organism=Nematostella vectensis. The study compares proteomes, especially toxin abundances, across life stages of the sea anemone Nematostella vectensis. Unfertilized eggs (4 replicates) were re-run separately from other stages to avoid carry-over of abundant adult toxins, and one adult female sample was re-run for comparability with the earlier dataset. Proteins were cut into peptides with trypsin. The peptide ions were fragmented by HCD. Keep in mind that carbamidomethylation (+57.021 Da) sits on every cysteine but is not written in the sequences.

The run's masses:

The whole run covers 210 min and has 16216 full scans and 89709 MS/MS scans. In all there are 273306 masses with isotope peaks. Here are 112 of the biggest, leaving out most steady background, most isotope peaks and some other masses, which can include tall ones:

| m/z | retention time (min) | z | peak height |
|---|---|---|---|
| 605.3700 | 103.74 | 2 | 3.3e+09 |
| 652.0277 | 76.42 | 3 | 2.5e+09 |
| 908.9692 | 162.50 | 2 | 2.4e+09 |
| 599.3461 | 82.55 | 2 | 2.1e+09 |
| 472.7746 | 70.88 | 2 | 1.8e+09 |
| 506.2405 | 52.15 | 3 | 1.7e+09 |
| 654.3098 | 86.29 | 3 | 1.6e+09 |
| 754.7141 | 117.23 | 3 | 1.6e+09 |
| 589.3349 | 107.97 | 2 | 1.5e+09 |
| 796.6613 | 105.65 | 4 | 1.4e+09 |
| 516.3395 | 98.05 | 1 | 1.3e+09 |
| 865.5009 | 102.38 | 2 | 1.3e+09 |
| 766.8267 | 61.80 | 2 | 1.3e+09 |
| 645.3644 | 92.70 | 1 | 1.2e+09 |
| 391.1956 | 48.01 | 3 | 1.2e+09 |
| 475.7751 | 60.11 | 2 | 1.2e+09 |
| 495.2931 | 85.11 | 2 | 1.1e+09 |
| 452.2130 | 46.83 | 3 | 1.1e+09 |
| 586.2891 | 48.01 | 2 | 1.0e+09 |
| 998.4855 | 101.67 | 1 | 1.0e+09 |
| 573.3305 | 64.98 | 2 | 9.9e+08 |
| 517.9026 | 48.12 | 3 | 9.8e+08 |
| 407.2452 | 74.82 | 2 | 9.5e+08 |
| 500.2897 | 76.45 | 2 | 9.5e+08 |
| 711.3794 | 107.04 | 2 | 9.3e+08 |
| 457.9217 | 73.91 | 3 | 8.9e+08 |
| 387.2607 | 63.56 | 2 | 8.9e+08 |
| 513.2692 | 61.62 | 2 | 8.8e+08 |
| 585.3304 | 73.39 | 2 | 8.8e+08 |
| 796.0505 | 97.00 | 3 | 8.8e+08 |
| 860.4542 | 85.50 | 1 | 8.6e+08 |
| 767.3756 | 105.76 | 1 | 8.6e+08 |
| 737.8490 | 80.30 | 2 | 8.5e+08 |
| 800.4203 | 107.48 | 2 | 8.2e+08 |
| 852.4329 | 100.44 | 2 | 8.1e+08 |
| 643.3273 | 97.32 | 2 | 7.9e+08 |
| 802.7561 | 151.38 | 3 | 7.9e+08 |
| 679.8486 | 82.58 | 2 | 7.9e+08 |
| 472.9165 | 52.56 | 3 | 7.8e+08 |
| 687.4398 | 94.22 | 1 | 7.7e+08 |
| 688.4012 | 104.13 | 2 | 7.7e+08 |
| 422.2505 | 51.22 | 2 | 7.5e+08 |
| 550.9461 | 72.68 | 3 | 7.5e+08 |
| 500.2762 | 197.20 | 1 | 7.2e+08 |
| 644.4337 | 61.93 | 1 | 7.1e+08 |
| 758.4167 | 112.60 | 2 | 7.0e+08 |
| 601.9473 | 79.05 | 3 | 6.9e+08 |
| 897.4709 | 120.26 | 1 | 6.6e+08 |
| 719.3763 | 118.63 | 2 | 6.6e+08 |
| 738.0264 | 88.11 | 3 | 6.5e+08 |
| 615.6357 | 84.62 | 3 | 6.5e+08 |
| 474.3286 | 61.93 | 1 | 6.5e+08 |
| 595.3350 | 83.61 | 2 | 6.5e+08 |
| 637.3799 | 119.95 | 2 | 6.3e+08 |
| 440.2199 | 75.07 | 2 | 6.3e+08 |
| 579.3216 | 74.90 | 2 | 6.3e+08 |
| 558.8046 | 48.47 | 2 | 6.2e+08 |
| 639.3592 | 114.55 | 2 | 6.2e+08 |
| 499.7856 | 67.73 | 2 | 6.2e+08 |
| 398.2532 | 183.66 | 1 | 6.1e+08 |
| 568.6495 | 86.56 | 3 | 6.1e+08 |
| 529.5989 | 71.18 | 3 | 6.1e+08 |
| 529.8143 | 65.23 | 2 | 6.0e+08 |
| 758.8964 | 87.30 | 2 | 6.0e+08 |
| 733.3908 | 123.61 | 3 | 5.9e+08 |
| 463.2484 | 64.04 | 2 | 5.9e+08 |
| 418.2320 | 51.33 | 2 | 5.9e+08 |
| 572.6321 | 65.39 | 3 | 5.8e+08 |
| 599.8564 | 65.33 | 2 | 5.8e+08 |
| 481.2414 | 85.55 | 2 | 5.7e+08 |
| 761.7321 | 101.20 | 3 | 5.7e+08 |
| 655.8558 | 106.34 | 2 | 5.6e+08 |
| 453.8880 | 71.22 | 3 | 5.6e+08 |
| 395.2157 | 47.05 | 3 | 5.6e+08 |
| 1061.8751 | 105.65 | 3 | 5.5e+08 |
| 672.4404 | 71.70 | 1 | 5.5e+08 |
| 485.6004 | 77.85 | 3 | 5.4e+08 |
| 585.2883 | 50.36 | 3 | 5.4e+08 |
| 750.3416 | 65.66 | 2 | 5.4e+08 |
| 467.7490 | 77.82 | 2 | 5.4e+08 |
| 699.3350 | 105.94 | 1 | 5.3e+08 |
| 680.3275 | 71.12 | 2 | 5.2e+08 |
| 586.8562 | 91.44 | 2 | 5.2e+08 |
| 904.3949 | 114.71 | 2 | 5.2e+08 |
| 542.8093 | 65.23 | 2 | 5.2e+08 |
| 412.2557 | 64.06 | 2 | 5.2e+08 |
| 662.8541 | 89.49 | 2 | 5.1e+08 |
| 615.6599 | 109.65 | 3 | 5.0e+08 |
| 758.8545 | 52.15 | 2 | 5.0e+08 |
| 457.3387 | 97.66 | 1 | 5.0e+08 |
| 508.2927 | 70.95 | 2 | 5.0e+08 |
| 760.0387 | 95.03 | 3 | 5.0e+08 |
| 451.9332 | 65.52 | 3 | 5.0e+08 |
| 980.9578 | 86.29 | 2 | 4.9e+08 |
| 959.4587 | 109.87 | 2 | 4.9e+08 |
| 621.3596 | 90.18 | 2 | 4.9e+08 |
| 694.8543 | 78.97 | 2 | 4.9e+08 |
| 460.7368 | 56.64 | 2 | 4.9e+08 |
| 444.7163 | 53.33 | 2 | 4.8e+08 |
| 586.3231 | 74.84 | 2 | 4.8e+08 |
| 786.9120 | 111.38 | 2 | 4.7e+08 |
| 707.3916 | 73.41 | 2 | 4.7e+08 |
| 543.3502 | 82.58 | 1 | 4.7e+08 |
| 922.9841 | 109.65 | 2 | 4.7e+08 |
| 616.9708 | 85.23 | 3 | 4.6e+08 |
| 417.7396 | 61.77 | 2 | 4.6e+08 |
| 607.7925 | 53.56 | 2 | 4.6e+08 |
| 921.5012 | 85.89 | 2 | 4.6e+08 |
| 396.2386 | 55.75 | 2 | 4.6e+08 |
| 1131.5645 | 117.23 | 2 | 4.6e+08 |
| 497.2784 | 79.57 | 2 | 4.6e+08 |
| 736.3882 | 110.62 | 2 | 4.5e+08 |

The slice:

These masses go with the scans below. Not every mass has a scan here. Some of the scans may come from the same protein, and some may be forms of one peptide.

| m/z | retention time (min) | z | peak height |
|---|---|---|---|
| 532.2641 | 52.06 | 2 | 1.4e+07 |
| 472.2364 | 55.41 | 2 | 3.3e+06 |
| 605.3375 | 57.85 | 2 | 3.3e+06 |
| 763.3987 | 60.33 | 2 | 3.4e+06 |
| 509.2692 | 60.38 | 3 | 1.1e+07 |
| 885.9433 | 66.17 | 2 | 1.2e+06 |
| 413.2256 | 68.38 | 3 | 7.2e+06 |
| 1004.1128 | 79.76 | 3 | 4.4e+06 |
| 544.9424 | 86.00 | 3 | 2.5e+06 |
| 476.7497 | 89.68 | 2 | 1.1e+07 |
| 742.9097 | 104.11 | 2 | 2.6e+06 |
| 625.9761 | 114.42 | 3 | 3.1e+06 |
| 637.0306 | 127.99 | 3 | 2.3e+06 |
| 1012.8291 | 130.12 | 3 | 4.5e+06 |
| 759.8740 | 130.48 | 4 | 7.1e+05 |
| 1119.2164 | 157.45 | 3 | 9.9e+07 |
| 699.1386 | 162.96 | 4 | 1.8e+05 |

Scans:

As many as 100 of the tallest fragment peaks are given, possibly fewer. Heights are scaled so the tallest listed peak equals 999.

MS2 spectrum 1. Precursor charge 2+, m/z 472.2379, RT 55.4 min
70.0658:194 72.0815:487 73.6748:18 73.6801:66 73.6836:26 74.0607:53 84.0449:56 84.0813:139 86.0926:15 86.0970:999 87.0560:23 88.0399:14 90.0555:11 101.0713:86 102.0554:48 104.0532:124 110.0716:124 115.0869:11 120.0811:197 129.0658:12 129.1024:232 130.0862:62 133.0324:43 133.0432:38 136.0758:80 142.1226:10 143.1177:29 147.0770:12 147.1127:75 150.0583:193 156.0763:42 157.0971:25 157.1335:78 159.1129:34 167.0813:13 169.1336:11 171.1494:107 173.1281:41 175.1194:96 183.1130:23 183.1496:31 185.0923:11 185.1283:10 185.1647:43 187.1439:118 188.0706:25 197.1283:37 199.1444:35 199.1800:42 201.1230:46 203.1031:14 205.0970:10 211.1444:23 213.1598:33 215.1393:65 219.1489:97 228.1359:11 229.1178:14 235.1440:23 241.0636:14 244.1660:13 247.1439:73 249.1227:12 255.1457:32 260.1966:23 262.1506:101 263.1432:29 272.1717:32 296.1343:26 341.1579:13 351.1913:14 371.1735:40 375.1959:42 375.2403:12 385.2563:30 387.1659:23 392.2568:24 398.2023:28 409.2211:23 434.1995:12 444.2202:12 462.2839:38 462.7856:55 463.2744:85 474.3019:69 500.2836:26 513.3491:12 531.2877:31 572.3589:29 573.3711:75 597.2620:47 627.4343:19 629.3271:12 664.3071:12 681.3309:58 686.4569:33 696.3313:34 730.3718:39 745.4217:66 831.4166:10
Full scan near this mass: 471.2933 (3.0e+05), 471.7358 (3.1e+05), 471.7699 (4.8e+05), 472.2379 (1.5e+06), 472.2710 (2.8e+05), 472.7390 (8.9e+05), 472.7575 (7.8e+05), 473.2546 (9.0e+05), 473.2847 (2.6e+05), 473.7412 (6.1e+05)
Suggested sequence: TGHITGNLM [55%]
Protein: Acetylserotonin O-methyltransferase (NEMVEDRAFT_v1g179511, A7RLU9), if the peptide is right
Explained peaks: a1+ 74.0607; imm L/I 86.0970; imm N 87.0560; imm M 104.0532; imm H 110.0716; y1+ 150.0583; y2+ 263.1432; b3+ 296.1343; b4+ 409.2211; y4+ 434.1995; b7-NH3+ 664.3071; b7+ 681.3309

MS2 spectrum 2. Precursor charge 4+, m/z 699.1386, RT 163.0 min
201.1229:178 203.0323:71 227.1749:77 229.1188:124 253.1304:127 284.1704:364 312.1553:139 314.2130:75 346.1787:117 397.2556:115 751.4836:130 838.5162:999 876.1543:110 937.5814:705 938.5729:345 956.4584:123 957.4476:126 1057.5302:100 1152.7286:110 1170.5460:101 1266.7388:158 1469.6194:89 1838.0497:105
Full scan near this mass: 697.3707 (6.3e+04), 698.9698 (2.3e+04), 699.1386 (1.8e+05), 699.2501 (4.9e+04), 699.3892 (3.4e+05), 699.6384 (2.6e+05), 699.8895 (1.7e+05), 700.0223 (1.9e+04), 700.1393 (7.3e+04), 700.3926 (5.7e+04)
Suggested sequence: LSTDTHLMGLTMLLDTLVSLQLLHK [90%]
Protein: Acetylserotonin O-methyltransferase (NEMVEDRAFT_v1g179511, A7RLU9)
Explained peaks: b2+ 201.1229; internal LL 227.1749; internal LD 229.1188; y2+ 284.1704; internal LTM 346.1787; y3+ 397.2556; y6+ 751.4836; y7+ 838.5162; y8+ 937.5814; b9+ 956.4584; y11+ 1266.7388; y16+ 1838.0497

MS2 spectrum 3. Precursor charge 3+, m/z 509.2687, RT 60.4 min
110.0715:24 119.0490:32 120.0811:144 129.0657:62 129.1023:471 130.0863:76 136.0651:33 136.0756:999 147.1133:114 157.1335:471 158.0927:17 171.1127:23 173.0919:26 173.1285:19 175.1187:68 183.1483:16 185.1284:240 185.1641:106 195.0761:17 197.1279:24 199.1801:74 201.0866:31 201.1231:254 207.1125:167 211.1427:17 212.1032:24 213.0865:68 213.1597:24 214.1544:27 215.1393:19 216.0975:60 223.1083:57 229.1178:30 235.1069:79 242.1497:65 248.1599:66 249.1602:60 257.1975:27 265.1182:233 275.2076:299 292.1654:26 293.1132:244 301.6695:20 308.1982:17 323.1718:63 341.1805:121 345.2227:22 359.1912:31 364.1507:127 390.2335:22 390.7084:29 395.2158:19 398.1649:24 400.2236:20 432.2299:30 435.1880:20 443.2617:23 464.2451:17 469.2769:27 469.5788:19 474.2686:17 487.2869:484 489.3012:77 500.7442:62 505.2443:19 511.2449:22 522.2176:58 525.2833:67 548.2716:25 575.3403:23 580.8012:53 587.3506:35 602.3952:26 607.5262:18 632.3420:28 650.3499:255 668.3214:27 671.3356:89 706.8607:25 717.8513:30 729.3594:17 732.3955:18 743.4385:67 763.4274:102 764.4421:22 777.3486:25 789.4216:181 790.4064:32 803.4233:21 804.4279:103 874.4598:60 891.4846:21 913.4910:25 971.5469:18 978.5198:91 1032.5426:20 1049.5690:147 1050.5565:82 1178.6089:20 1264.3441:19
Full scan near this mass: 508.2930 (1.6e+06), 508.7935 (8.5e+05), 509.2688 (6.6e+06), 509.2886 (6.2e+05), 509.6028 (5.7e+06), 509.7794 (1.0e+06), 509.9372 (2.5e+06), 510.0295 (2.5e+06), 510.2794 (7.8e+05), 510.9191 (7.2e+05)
Suggested sequence: LAYEASQLYPDKK [99%]
Protein: Acetylserotonin O-methyltransferase (NEMVEDRAFT_v1g179511, A7RLU9)
Explained peaks: y1-H2O+ 129.1023; y1-NH3+ 130.0863; imm Y 136.0756; y1+ 147.1133; a2+ 157.1335; internal EA-CO 173.0919; b2+ 185.1284; internal EA 201.0866; internal AY-CO 207.1125; internal PD 213.0865; internal QL-CO 214.1544; internal SQ 216.0975; internal AY 235.1069; internal QL 242.1497; y2-H2O+ 257.1975; internal YE-CO 265.1182; y2+ 275.2076; internal YE 293.1132; internal PDK 341.1805; internal AYE 364.1507; y3+ 390.2335; internal AYEA 435.1880; y4-H2O+ 469.2769; y4+ 487.2869; y9++ 525.2833; b5+ 548.2716; y10-H2O++ 580.8012; y5-H2O+ 632.3420; y5+ 650.3499; y11++ 671.3356; y12++ 706.8607; y6+ 763.4274; y7-NH3+ 874.4598; y7+ 891.4846; y8+ 978.5198; y9-NH3+ 1032.5426; y9+ 1049.5690; y10+ 1178.6089

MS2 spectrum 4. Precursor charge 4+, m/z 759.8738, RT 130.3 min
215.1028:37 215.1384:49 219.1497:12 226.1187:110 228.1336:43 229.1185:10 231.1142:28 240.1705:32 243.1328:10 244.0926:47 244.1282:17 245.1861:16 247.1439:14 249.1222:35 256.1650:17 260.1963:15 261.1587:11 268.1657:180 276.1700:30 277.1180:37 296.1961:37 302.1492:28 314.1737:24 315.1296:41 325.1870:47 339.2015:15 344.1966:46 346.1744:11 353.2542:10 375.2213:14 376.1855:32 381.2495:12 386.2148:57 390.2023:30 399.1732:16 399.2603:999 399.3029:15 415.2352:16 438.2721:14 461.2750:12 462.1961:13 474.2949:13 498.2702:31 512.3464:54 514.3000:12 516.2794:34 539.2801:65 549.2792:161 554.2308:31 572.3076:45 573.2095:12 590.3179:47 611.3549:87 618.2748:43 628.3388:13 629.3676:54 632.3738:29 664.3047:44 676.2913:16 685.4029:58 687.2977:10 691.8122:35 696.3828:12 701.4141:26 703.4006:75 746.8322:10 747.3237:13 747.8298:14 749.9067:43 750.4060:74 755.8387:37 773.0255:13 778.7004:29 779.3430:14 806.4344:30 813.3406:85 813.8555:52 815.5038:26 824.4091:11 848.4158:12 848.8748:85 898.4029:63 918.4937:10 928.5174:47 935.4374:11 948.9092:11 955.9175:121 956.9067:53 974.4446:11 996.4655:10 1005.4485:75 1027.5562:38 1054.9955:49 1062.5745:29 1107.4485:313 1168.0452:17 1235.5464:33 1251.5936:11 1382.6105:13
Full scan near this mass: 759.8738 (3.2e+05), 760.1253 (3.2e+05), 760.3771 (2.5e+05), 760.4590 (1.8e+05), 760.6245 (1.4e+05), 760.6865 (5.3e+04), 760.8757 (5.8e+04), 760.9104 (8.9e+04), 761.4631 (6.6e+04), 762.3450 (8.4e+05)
Suggested sequence: LTVFELPQVVDVADQFKPCADDYPNR [99%]
Protein: Acetylserotonin O-methyltransferase (NEMVEDRAFT_v1g179511, A7RLU9)
Explained peaks: b2+ 215.1384; b3-H2O+ 296.1961; internal ADQ 315.1296; internal PQV 325.1870; internal LPQ 339.2015; internal VFE 376.1855; y3+ 386.2148; internal FEL 390.2023; internal LPQV 438.2721; b4+ 461.2750; internal ADQF 462.1961; internal PQVVD 539.2801; y4+ 549.2792; y9++ 554.2308; b5-H2O+ 572.3076; b5+ 590.3179; y10++ 618.2748; y5+ 664.3047; b6-H2O+ 685.4029; y11++ 691.8122; b6+ 703.4006; y12-H2O++ 746.8322; y12-NH3++ 747.3237; y12-NH3++ isotope 747.8298; y12++ 755.8387; y20+++ 778.7004; y6+ 779.3430; y13++ 813.3406; y14++ 848.8748; y15++ 898.4029; b8+ 928.5174; y16++ 955.9175; y17-H2O++ 996.4655; y17++ 1005.4485; y18++ 1054.9955; y9+ 1107.4485; y10+ 1235.5464; y11+ 1382.6105

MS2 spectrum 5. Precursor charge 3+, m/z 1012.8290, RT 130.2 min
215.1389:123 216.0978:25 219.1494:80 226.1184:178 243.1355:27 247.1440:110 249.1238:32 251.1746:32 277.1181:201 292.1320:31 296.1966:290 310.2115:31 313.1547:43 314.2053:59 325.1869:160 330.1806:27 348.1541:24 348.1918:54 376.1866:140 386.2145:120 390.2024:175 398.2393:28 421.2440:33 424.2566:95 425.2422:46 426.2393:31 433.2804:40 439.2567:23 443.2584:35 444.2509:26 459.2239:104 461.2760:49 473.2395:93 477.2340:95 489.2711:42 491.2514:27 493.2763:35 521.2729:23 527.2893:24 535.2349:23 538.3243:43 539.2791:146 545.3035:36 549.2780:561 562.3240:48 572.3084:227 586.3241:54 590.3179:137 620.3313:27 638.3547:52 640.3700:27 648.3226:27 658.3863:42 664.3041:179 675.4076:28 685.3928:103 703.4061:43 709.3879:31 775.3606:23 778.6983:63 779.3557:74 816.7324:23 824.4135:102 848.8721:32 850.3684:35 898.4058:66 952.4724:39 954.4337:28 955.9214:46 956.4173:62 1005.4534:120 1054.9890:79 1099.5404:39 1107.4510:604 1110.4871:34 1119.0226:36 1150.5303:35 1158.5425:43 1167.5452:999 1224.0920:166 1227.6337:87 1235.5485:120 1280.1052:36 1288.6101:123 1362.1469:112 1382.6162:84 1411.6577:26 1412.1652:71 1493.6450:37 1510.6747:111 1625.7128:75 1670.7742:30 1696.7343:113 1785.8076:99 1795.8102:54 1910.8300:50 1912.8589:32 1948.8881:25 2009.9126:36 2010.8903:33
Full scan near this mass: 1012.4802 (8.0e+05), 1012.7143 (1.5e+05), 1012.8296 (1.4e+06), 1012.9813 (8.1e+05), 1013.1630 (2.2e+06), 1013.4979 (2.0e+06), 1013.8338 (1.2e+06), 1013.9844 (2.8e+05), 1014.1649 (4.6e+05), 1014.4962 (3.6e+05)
The same neutral mass as scan 4, at another charge and at about the same time. Recurring here: scan 4's y9+, y10+, y11+, y14++, y15++, y16++, y17++ and y18++.
Suggested sequence: LTVFELPQVVDVADQFKPCADDYPNR [99%]
Protein: Acetylserotonin O-methyltransferase (NEMVEDRAFT_v1g179511, A7RLU9)
Explained peaks: b2+ 215.1389; internal VF-CO 219.1494; internal PQ 226.1184; internal EL 243.1355; internal VF 247.1440; internal FE-CO 249.1238; internal FE 277.1181; b3-H2O+ 296.1966; b3+ 314.2053; internal PQV 325.1869; internal TVF-H2O 330.1806; internal TVF 348.1918; internal VFE 376.1866; y3+ 386.2145; internal FEL 390.2024; internal PQVV 424.2566; a4+ 433.2804; b4+ 461.2760; internal TVFE 477.2340; internal VFEL 489.2711; internal PQVVD 539.2791; y4+ 549.2780; a5+ 562.3240; b5-H2O+ 572.3084; b5+ 590.3179; internal PQVVDV 638.3547; y5+ 664.3041; a6+ 675.4076; b6-H2O+ 685.3928; b6+ 703.4061; y14++ 848.8721; y7+ 850.3684; y15++ 898.4058; y16++ 955.9214; y16++ isotope 956.4173; y17++ 1005.4534; y18++ 1054.9890; y9+ 1107.4510; y19++ 1119.0226; y20-H2O++ 1158.5425; y20++ 1167.5452; y21++ 1224.0920; y10+ 1235.5485; y22-NH3++ 1280.1052; y22++ 1288.6101; y23++ 1362.1469; y11+ 1382.6162; y12-NH3+ 1493.6450; y12+ 1510.6747; y13+ 1625.7128; y14+ 1696.7343; y15+ 1795.8102; y16+ 1910.8300; y17+ 2009.9126

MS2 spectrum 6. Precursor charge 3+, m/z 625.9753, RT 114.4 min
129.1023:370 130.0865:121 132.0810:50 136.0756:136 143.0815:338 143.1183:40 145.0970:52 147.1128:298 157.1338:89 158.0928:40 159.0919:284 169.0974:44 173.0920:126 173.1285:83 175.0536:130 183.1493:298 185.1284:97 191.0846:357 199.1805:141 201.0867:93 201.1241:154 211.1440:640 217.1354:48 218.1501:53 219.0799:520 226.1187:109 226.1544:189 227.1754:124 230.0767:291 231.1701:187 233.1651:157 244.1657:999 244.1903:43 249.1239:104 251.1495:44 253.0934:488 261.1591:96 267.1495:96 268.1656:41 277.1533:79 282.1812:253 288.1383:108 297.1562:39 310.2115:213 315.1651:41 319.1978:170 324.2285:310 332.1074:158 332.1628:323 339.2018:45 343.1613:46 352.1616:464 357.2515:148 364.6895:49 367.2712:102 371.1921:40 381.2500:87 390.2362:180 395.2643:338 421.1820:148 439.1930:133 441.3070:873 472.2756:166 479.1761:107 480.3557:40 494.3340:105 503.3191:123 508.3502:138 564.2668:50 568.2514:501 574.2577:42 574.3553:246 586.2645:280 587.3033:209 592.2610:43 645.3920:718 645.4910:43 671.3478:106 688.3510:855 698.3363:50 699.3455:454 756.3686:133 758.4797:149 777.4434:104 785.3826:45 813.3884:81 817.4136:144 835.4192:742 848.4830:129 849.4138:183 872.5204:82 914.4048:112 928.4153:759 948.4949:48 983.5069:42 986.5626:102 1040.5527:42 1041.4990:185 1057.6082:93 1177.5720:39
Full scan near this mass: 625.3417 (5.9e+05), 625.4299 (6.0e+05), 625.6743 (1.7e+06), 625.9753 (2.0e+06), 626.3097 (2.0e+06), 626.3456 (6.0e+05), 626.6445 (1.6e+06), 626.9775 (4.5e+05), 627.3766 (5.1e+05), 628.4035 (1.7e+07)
Suggested sequence: DHVSFIGGDLFTDDLPK [99%]
Protein: Acetylserotonin O-methyltransferase (NEMVEDRAFT_v1g179511, A7RLU9)
Explained peaks: y1-H2O+ 129.1023; y1-NH3+ 130.0865; y1+ 147.1128; y2-H2O+ 226.1544; internal GGD 230.0767; y2+ 244.1657; b2+ 253.0934; internal TDD 332.1074; internal IGGD 343.1613; b3+ 352.1616; y3+ 357.2515; b4-H2O+ 421.1820; b4+ 439.1930; y4+ 472.2756; internal FTDD 479.1761; b5-H2O+ 568.2514; b5+ 586.2645; y5+ 587.3033; a6+ 671.3478; y6+ 688.3510; b6+ 699.3455; b7+ 756.3686; b8+ 813.3884; y7-H2O+ 817.4136; y7+ 835.4192; b9+ 928.4153; y8+ 948.4949; b10+ 1041.4990; y11+ 1177.5720

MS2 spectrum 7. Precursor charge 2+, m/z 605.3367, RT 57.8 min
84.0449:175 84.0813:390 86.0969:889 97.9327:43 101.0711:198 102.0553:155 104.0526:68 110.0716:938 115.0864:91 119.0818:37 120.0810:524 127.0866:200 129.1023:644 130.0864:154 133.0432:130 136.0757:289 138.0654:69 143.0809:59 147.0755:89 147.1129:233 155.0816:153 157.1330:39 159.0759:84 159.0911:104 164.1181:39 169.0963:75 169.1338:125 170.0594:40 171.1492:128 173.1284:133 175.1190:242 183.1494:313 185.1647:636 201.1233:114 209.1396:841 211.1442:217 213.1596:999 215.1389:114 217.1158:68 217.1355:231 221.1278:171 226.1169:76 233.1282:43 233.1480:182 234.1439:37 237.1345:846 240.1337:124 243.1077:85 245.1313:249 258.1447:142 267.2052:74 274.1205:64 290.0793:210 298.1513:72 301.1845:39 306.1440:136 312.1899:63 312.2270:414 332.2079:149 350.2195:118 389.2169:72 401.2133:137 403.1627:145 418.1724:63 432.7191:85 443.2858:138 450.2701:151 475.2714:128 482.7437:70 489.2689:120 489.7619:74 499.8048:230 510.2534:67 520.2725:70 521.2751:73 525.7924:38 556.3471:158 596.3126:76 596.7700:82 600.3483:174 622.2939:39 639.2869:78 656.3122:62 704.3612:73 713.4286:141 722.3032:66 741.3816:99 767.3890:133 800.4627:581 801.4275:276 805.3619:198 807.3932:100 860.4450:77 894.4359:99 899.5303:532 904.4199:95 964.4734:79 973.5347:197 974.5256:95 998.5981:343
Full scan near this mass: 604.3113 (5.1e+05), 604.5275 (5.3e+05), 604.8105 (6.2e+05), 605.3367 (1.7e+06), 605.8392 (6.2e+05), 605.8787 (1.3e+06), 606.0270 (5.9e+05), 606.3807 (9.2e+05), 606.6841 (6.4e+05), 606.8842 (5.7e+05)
Suggested sequence: HVICEKPITL [99%]
Protein: Trans-1,2-dihydrobenzene-1,2-diol dehydrogenase (NEMVEDRAFT_v1g172894, A7SPL2)
Explained peaks: imm E-H2O 84.0449; imm K-NH3 84.0813; imm L/I 86.0969; imm E 102.0553; imm H 110.0716; imm C(cam) 133.0432; a2+ 209.1396; y2-H2O+ 215.1389; y2+ 233.1480; b2+ 237.1345; internal PIT 312.1899; b3-H2O+ 332.2079; b3+ 350.2195; internal ICE 403.1627; internal CEK 418.1724; b7++ 432.7191; y4+ 443.2858; b8++ 489.2689; b4+ 510.2534; b5+ 639.2869; b6+ 767.3890; y7+ 860.4450; y8+ 973.5347

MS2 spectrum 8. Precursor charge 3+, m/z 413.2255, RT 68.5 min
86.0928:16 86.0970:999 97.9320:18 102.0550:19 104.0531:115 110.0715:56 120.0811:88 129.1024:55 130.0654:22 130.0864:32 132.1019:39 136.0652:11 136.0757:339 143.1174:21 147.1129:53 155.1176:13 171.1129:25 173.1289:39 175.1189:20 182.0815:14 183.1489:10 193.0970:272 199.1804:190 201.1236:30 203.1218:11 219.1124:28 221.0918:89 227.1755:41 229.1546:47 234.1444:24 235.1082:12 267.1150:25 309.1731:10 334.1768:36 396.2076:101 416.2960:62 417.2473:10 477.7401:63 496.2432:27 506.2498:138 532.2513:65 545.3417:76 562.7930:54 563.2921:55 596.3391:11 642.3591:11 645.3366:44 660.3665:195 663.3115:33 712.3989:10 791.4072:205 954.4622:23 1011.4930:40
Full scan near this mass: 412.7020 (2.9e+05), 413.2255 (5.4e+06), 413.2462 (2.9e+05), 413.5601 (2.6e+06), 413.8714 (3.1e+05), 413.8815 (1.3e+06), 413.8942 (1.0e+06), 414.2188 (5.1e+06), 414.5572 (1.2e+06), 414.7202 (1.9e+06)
Suggested sequence: ILGYMDEIRK [99%]
Protein: Trans-1,2-dihydrobenzene-1,2-diol dehydrogenase (NEMVEDRAFT_v1g172894, A7SPL2)
Explained peaks: imm L/I 86.0970; imm E 102.0550; imm M 104.0531; y1-H2O+ 129.1024; y1-NH3+ 130.0864; imm Y 136.0757; internal LG-CO 143.1174; y1+ 147.1129; internal LG 171.1129; internal GY-CO 193.0970; a2+ 199.1804; internal GY 221.0918; b2+ 227.1755; internal LGY 334.1768; y6++ 396.2076; y3+ 416.2960; y7++ 477.7401; y8++ 506.2498; y4+ 545.3417; y9++ 562.7930; y9++ isotope 563.2921; y5-H2O+ 642.3591; y5+ 660.3665; y6+ 791.4072; y8+ 1011.4930

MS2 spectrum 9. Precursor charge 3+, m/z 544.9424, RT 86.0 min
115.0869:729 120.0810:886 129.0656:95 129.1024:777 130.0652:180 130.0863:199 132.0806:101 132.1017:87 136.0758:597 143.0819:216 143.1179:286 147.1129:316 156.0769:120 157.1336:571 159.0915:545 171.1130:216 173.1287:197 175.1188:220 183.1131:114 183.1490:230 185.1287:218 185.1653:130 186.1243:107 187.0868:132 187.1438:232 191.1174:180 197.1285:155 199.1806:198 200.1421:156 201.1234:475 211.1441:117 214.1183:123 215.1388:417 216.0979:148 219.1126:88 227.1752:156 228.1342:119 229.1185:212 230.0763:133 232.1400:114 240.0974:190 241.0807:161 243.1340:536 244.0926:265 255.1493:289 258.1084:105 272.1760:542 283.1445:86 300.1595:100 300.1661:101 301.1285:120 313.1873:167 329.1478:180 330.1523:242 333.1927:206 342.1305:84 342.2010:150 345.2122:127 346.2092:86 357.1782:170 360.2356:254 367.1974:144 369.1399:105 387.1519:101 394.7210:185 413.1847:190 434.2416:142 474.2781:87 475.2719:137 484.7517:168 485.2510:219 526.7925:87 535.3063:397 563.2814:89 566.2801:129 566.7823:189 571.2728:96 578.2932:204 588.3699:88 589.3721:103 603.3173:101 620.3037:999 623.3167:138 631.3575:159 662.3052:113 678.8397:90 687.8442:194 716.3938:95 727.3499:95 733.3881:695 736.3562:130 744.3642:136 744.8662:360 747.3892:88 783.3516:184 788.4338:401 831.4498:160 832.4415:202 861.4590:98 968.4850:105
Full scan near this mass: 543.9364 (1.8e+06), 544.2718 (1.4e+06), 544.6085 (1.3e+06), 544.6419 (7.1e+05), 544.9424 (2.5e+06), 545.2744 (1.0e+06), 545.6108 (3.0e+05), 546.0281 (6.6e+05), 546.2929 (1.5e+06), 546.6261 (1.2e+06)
Suggested sequence: AIQEEETVIGETWK [99%]
Protein: Acetylserotonin O-methyltransferase (NEMVEDRAFT_v1g179511, A7RLU9)
Explained peaks: y1-H2O+ 129.1024; y1-NH3+ 130.0863; y1+ 147.1129; a2+ 157.1336; imm W 159.0915; b2+ 185.1287; b3+ 313.1873; y2+ 333.1927; y6++ 367.1974; internal QEE-H2O 369.1399; internal QEE 387.1519; y3+ 434.2416; y4+ 563.2814; b5+ 571.2728; y5+ 620.3037; y6+ 733.3881; b7-H2O+ 783.3516

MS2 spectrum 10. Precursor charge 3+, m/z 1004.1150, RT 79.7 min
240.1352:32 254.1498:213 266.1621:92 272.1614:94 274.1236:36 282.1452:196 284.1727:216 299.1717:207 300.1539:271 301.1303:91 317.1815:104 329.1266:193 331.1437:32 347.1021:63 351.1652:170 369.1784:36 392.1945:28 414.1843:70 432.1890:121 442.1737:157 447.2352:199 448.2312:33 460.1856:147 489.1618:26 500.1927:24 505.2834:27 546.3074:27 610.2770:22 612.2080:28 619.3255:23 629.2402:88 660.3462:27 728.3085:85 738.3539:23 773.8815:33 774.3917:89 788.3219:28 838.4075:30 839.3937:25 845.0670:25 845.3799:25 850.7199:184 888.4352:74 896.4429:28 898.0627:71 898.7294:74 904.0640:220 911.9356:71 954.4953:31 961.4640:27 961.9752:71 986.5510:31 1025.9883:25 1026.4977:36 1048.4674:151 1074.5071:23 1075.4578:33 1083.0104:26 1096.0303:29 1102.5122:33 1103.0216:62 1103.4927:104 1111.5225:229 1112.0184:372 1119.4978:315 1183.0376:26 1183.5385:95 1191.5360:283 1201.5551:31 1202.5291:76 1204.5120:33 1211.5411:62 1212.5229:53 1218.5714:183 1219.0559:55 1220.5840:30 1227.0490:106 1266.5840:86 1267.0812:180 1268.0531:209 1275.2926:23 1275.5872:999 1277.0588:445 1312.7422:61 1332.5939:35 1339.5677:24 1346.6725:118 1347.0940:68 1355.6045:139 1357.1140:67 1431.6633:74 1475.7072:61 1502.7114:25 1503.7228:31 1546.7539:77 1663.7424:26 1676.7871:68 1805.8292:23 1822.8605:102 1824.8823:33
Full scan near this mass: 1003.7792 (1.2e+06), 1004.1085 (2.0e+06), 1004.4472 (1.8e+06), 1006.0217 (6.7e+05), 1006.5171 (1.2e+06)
Suggested sequence: unassigned

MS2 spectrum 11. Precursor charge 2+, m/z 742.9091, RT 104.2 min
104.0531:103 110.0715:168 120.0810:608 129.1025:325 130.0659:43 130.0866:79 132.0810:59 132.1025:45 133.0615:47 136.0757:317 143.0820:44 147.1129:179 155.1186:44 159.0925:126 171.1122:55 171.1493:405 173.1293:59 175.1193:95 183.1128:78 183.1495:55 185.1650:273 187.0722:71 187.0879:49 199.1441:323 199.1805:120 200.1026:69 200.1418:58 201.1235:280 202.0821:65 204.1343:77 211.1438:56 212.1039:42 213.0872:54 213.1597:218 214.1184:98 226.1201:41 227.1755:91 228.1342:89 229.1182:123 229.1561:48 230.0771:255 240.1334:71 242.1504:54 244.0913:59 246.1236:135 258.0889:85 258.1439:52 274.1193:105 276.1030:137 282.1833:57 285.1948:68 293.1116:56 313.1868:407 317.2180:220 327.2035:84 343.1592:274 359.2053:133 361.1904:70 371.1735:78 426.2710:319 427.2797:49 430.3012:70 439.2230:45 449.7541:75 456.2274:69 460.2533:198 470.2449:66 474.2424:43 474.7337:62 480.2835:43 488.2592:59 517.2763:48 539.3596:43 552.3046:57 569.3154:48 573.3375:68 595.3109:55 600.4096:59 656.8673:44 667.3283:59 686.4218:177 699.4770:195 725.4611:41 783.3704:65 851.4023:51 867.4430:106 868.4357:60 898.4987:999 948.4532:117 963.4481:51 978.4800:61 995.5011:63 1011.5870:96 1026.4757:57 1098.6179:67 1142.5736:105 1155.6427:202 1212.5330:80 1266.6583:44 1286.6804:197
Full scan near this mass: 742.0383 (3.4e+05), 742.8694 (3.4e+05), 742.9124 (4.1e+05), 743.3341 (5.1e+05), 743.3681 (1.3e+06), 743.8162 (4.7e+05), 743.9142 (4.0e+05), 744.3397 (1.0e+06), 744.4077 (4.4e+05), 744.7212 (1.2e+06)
Suggested sequence: VVMGSLPDLITPSR [99%]
Protein: RRM domain-containing protein (NEMVEDRAFT_v1g241400, A7RXQ2)
Explained peaks: imm M 104.0531; a2+ 171.1493; y1+ 175.1193; b2+ 199.1441; internal GSL-H2O 240.1334; internal GSL 258.1439; internal MGS 276.1030; y3+ 359.2053; y8++ 449.7541; b5-H2O+ 456.2274; y4+ 460.2533; b5+ 474.2424; b6-H2O+ 569.3154; y5+ 573.3375; y6+ 686.4218; y8+ 898.4987; y9+ 1011.5870; y10+ 1098.6179; y11+ 1155.6427; y12+ 1286.6804

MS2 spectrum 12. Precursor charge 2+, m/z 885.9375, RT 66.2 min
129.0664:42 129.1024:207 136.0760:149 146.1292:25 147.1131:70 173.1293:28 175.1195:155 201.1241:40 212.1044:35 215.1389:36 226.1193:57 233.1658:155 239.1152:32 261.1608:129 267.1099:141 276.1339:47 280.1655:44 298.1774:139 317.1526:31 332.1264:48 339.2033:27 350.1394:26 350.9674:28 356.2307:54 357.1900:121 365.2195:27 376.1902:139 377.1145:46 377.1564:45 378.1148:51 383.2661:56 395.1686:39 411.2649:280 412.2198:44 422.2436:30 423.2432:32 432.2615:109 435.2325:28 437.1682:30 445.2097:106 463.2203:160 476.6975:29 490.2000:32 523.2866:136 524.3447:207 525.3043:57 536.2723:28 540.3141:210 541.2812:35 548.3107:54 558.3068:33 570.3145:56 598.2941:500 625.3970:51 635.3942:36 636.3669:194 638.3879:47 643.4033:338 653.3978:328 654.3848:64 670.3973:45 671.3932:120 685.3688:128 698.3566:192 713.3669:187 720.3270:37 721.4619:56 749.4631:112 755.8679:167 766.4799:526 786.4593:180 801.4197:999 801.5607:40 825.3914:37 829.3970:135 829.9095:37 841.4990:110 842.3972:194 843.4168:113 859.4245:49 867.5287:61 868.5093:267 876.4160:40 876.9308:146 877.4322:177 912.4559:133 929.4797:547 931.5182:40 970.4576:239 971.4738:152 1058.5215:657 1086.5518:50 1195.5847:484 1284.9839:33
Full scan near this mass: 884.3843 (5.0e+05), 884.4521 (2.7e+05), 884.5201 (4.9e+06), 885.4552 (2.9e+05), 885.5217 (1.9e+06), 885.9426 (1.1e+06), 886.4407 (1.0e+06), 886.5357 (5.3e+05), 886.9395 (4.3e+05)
Suggested sequence: IFDSLHEQPNSASGLR [90%]
Protein: Acetylserotonin O-methyltransferase (NEMVEDRAFT_v1g179511, A7RLU9)
Explained peaks: internal SL-CO 173.1293; y1+ 175.1195; internal SL 201.1241; internal PN 212.1044; internal QP 226.1193; a2+ 233.1658; internal HE-CO 239.1152; b2+ 261.1608; internal HE 267.1099; b3+ 376.1902; internal HEQ-H2O 377.1564; internal HEQ 395.1686; y4+ 432.2615; b4-H2O+ 445.2097; b4+ 463.2203; y11++ 598.2941; a6+ 685.3688; y13++ 698.3566; b6+ 713.3669; y14++ 755.8679; y8+ 801.4197; y15++ 829.3970; b7+ 842.3972; p-H2O++ 876.9308; p-NH3++ 877.4322; y9-NH3+ 912.4559; y9+ 929.4797; b8+ 970.4576; y10+ 1058.5215; y11+ 1195.5847

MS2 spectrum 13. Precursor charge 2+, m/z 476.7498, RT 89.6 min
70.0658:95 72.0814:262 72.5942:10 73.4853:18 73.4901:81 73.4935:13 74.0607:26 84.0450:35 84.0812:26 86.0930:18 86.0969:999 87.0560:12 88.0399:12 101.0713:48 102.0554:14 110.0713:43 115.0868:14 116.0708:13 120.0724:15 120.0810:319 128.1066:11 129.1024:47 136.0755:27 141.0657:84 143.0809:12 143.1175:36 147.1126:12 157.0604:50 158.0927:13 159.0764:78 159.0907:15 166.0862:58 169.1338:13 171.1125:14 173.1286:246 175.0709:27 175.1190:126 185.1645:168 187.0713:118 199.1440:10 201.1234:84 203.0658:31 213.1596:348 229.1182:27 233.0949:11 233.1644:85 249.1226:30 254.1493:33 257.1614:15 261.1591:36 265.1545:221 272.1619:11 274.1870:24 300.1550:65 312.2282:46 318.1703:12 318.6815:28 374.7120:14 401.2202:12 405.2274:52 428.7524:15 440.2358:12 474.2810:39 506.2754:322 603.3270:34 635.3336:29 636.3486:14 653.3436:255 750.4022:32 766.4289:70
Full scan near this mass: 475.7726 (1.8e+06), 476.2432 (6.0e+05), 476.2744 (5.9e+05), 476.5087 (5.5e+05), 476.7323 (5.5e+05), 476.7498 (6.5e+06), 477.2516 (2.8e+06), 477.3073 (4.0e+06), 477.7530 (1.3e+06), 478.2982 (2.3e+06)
Suggested sequence: ADLFTMVR [99%]
Protein: Acetylserotonin O-methyltransferase (NEMVEDRAFT_v1g179511, A7RLU9)
Explained peaks: imm V 72.0814; imm T 74.0607; imm L/I 86.0969; imm D 88.0399; imm F 120.0810; y1-NH3+ 158.0927; a2+ 159.0764; y1+ 175.1190; b2+ 187.0713; internal DL-CO 201.1234; internal DL 229.1182; internal TM 233.0949; internal LF-CO 233.1644; internal FT 249.1226; y2-NH3+ 257.1614; internal LF 261.1591; a3+ 272.1619; y2+ 274.1870; b3+ 300.1550; y5-H2O++ 318.1703; y6-H2O++ 374.7120; y3+ 405.2274; y4+ 506.2754; y5-H2O+ 635.3336; y5+ 653.3436; y6+ 766.4289

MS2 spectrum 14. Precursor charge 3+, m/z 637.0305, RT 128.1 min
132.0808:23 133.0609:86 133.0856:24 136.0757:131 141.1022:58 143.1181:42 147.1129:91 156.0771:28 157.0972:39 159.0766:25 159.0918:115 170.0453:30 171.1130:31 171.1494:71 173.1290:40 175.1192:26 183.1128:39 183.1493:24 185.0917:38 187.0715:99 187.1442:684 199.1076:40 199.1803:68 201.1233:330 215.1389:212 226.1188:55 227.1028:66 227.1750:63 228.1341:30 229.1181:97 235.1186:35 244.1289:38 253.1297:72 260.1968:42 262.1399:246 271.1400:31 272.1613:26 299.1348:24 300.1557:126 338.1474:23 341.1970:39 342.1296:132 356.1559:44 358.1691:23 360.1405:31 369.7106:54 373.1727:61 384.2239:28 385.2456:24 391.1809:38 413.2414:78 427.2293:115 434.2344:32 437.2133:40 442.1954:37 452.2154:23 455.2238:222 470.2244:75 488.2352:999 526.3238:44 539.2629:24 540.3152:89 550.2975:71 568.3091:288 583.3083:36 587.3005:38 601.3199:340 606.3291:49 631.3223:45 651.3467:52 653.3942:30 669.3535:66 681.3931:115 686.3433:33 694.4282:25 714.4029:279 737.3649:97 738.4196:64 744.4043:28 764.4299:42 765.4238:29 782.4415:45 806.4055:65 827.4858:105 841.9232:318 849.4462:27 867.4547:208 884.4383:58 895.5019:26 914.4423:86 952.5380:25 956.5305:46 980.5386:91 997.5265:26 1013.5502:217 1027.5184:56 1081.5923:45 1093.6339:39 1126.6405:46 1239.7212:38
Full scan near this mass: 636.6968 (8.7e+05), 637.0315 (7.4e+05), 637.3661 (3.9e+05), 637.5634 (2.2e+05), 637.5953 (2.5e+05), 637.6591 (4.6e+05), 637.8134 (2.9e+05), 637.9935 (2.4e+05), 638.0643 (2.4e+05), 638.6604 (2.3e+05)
Suggested sequence: TLPSGGGVLLGEILLPEDK selected as M+1 [99%]
Protein: Acetylserotonin O-methyltransferase (NEMVEDRAFT_v1g179511, A7RLU9)
Explained peaks: internal LG-CO 143.1181; y1+ 147.1129; internal GV 157.0972; internal GE-CO 159.0766; internal LG 171.1130; internal PS 185.0917; internal GE 187.0715; a2+ 187.1442; internal PE-CO 199.1076; internal LL-CO 199.1803; b2+ 215.1389; internal PE 227.1028; internal LL 227.1750; y2-H2O+ 244.1289; y2+ 262.1399; internal GGGV 271.1400; internal PSGG 299.1348; internal LGE 300.1557; internal PED 342.1296; internal PSGGG 356.1559; y3-H2O+ 373.1727; y3+ 391.1809; internal LLGE 413.2414; internal PSGGGV 455.2238; y4-H2O+ 470.2244; y4+ 488.2352; y5-H2O+ 583.3083; y5+ 601.3199; b8-H2O+ 651.3467; b8+ 669.3535; y6+ 714.4029; b9-H2O+ 764.4299; b9+ 782.4415; y7+ 827.4858; y18-NH3++ 895.5019; b11+ 952.5380; y8+ 956.5305; y9+ 1013.5502; b12+ 1081.5923; y10+ 1126.6405; y11+ 1239.7212

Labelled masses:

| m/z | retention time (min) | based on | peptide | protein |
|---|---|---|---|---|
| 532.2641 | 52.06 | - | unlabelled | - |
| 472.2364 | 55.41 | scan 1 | TGHITGNLM (uncertain) | Acetylserotonin O-methyltransferase (A7RLU9), if the peptide is right |
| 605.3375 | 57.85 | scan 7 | HVICEKPITL | Trans-1,2-dihydrobenzene-1,2-diol dehydrogenase (A7SPL2) |
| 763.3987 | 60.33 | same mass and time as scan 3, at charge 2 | LAYEASQLYPDKK | Acetylserotonin O-methyltransferase (A7RLU9) |
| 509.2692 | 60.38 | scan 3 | LAYEASQLYPDKK | Acetylserotonin O-methyltransferase (A7RLU9) |
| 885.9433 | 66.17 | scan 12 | IFDSLHEQPNSASGLR | Acetylserotonin O-methyltransferase (A7RLU9) |
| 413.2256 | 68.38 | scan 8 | ILGYMDEIRK | Trans-1,2-dihydrobenzene-1,2-diol dehydrogenase (A7SPL2) |
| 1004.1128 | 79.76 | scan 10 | unlabelled | - |
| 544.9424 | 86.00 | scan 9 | AIQEEETVIGETWK | Acetylserotonin O-methyltransferase (A7RLU9) |
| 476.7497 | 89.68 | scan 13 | ADLFTMVR | Acetylserotonin O-methyltransferase (A7RLU9) |
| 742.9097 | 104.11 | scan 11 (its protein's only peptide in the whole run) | VVMGSLPDLITPSR | RRM domain-containing protein (A7RXQ2) (rests on one peptide) |
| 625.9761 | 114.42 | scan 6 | DHVSFIGGDLFTDDLPK | Acetylserotonin O-methyltransferase (A7RLU9) |
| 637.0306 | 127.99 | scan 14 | TLPSGGGVLLGEILLPEDK selected as M+1 | Acetylserotonin O-methyltransferase (A7RLU9) |
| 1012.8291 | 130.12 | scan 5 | LTVFELPQVVDVADQFKPCADDYPNR | Acetylserotonin O-methyltransferase (A7RLU9) |
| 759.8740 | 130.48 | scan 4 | LTVFELPQVVDVADQFKPCADDYPNR | Acetylserotonin O-methyltransferase (A7RLU9) |
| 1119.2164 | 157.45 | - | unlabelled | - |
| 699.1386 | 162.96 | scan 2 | LSTDTHLMGLTMLLDTLVSLQLLHK | Acetylserotonin O-methyltransferase (A7RLU9) |

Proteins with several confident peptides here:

- Scans 2, 3, 4, 5, 6, 9, 12, 13 and 14: 8 peptides of Acetylserotonin O-methyltransferase (NEMVEDRAFT_v1g179511, A7RLU9). These scans cover residues 41-56, 59-83, 133-146, 195-258 and 278-296 of its 355 residues. Scan 1 may belong here too.
- Scans 7 and 8: 2 peptides of Trans-1,2-dihydrobenzene-1,2-diol dehydrogenase (NEMVEDRAFT_v1g172894, A7SPL2). These scans cover residues 94-103 and 322-331 of its 340 residues.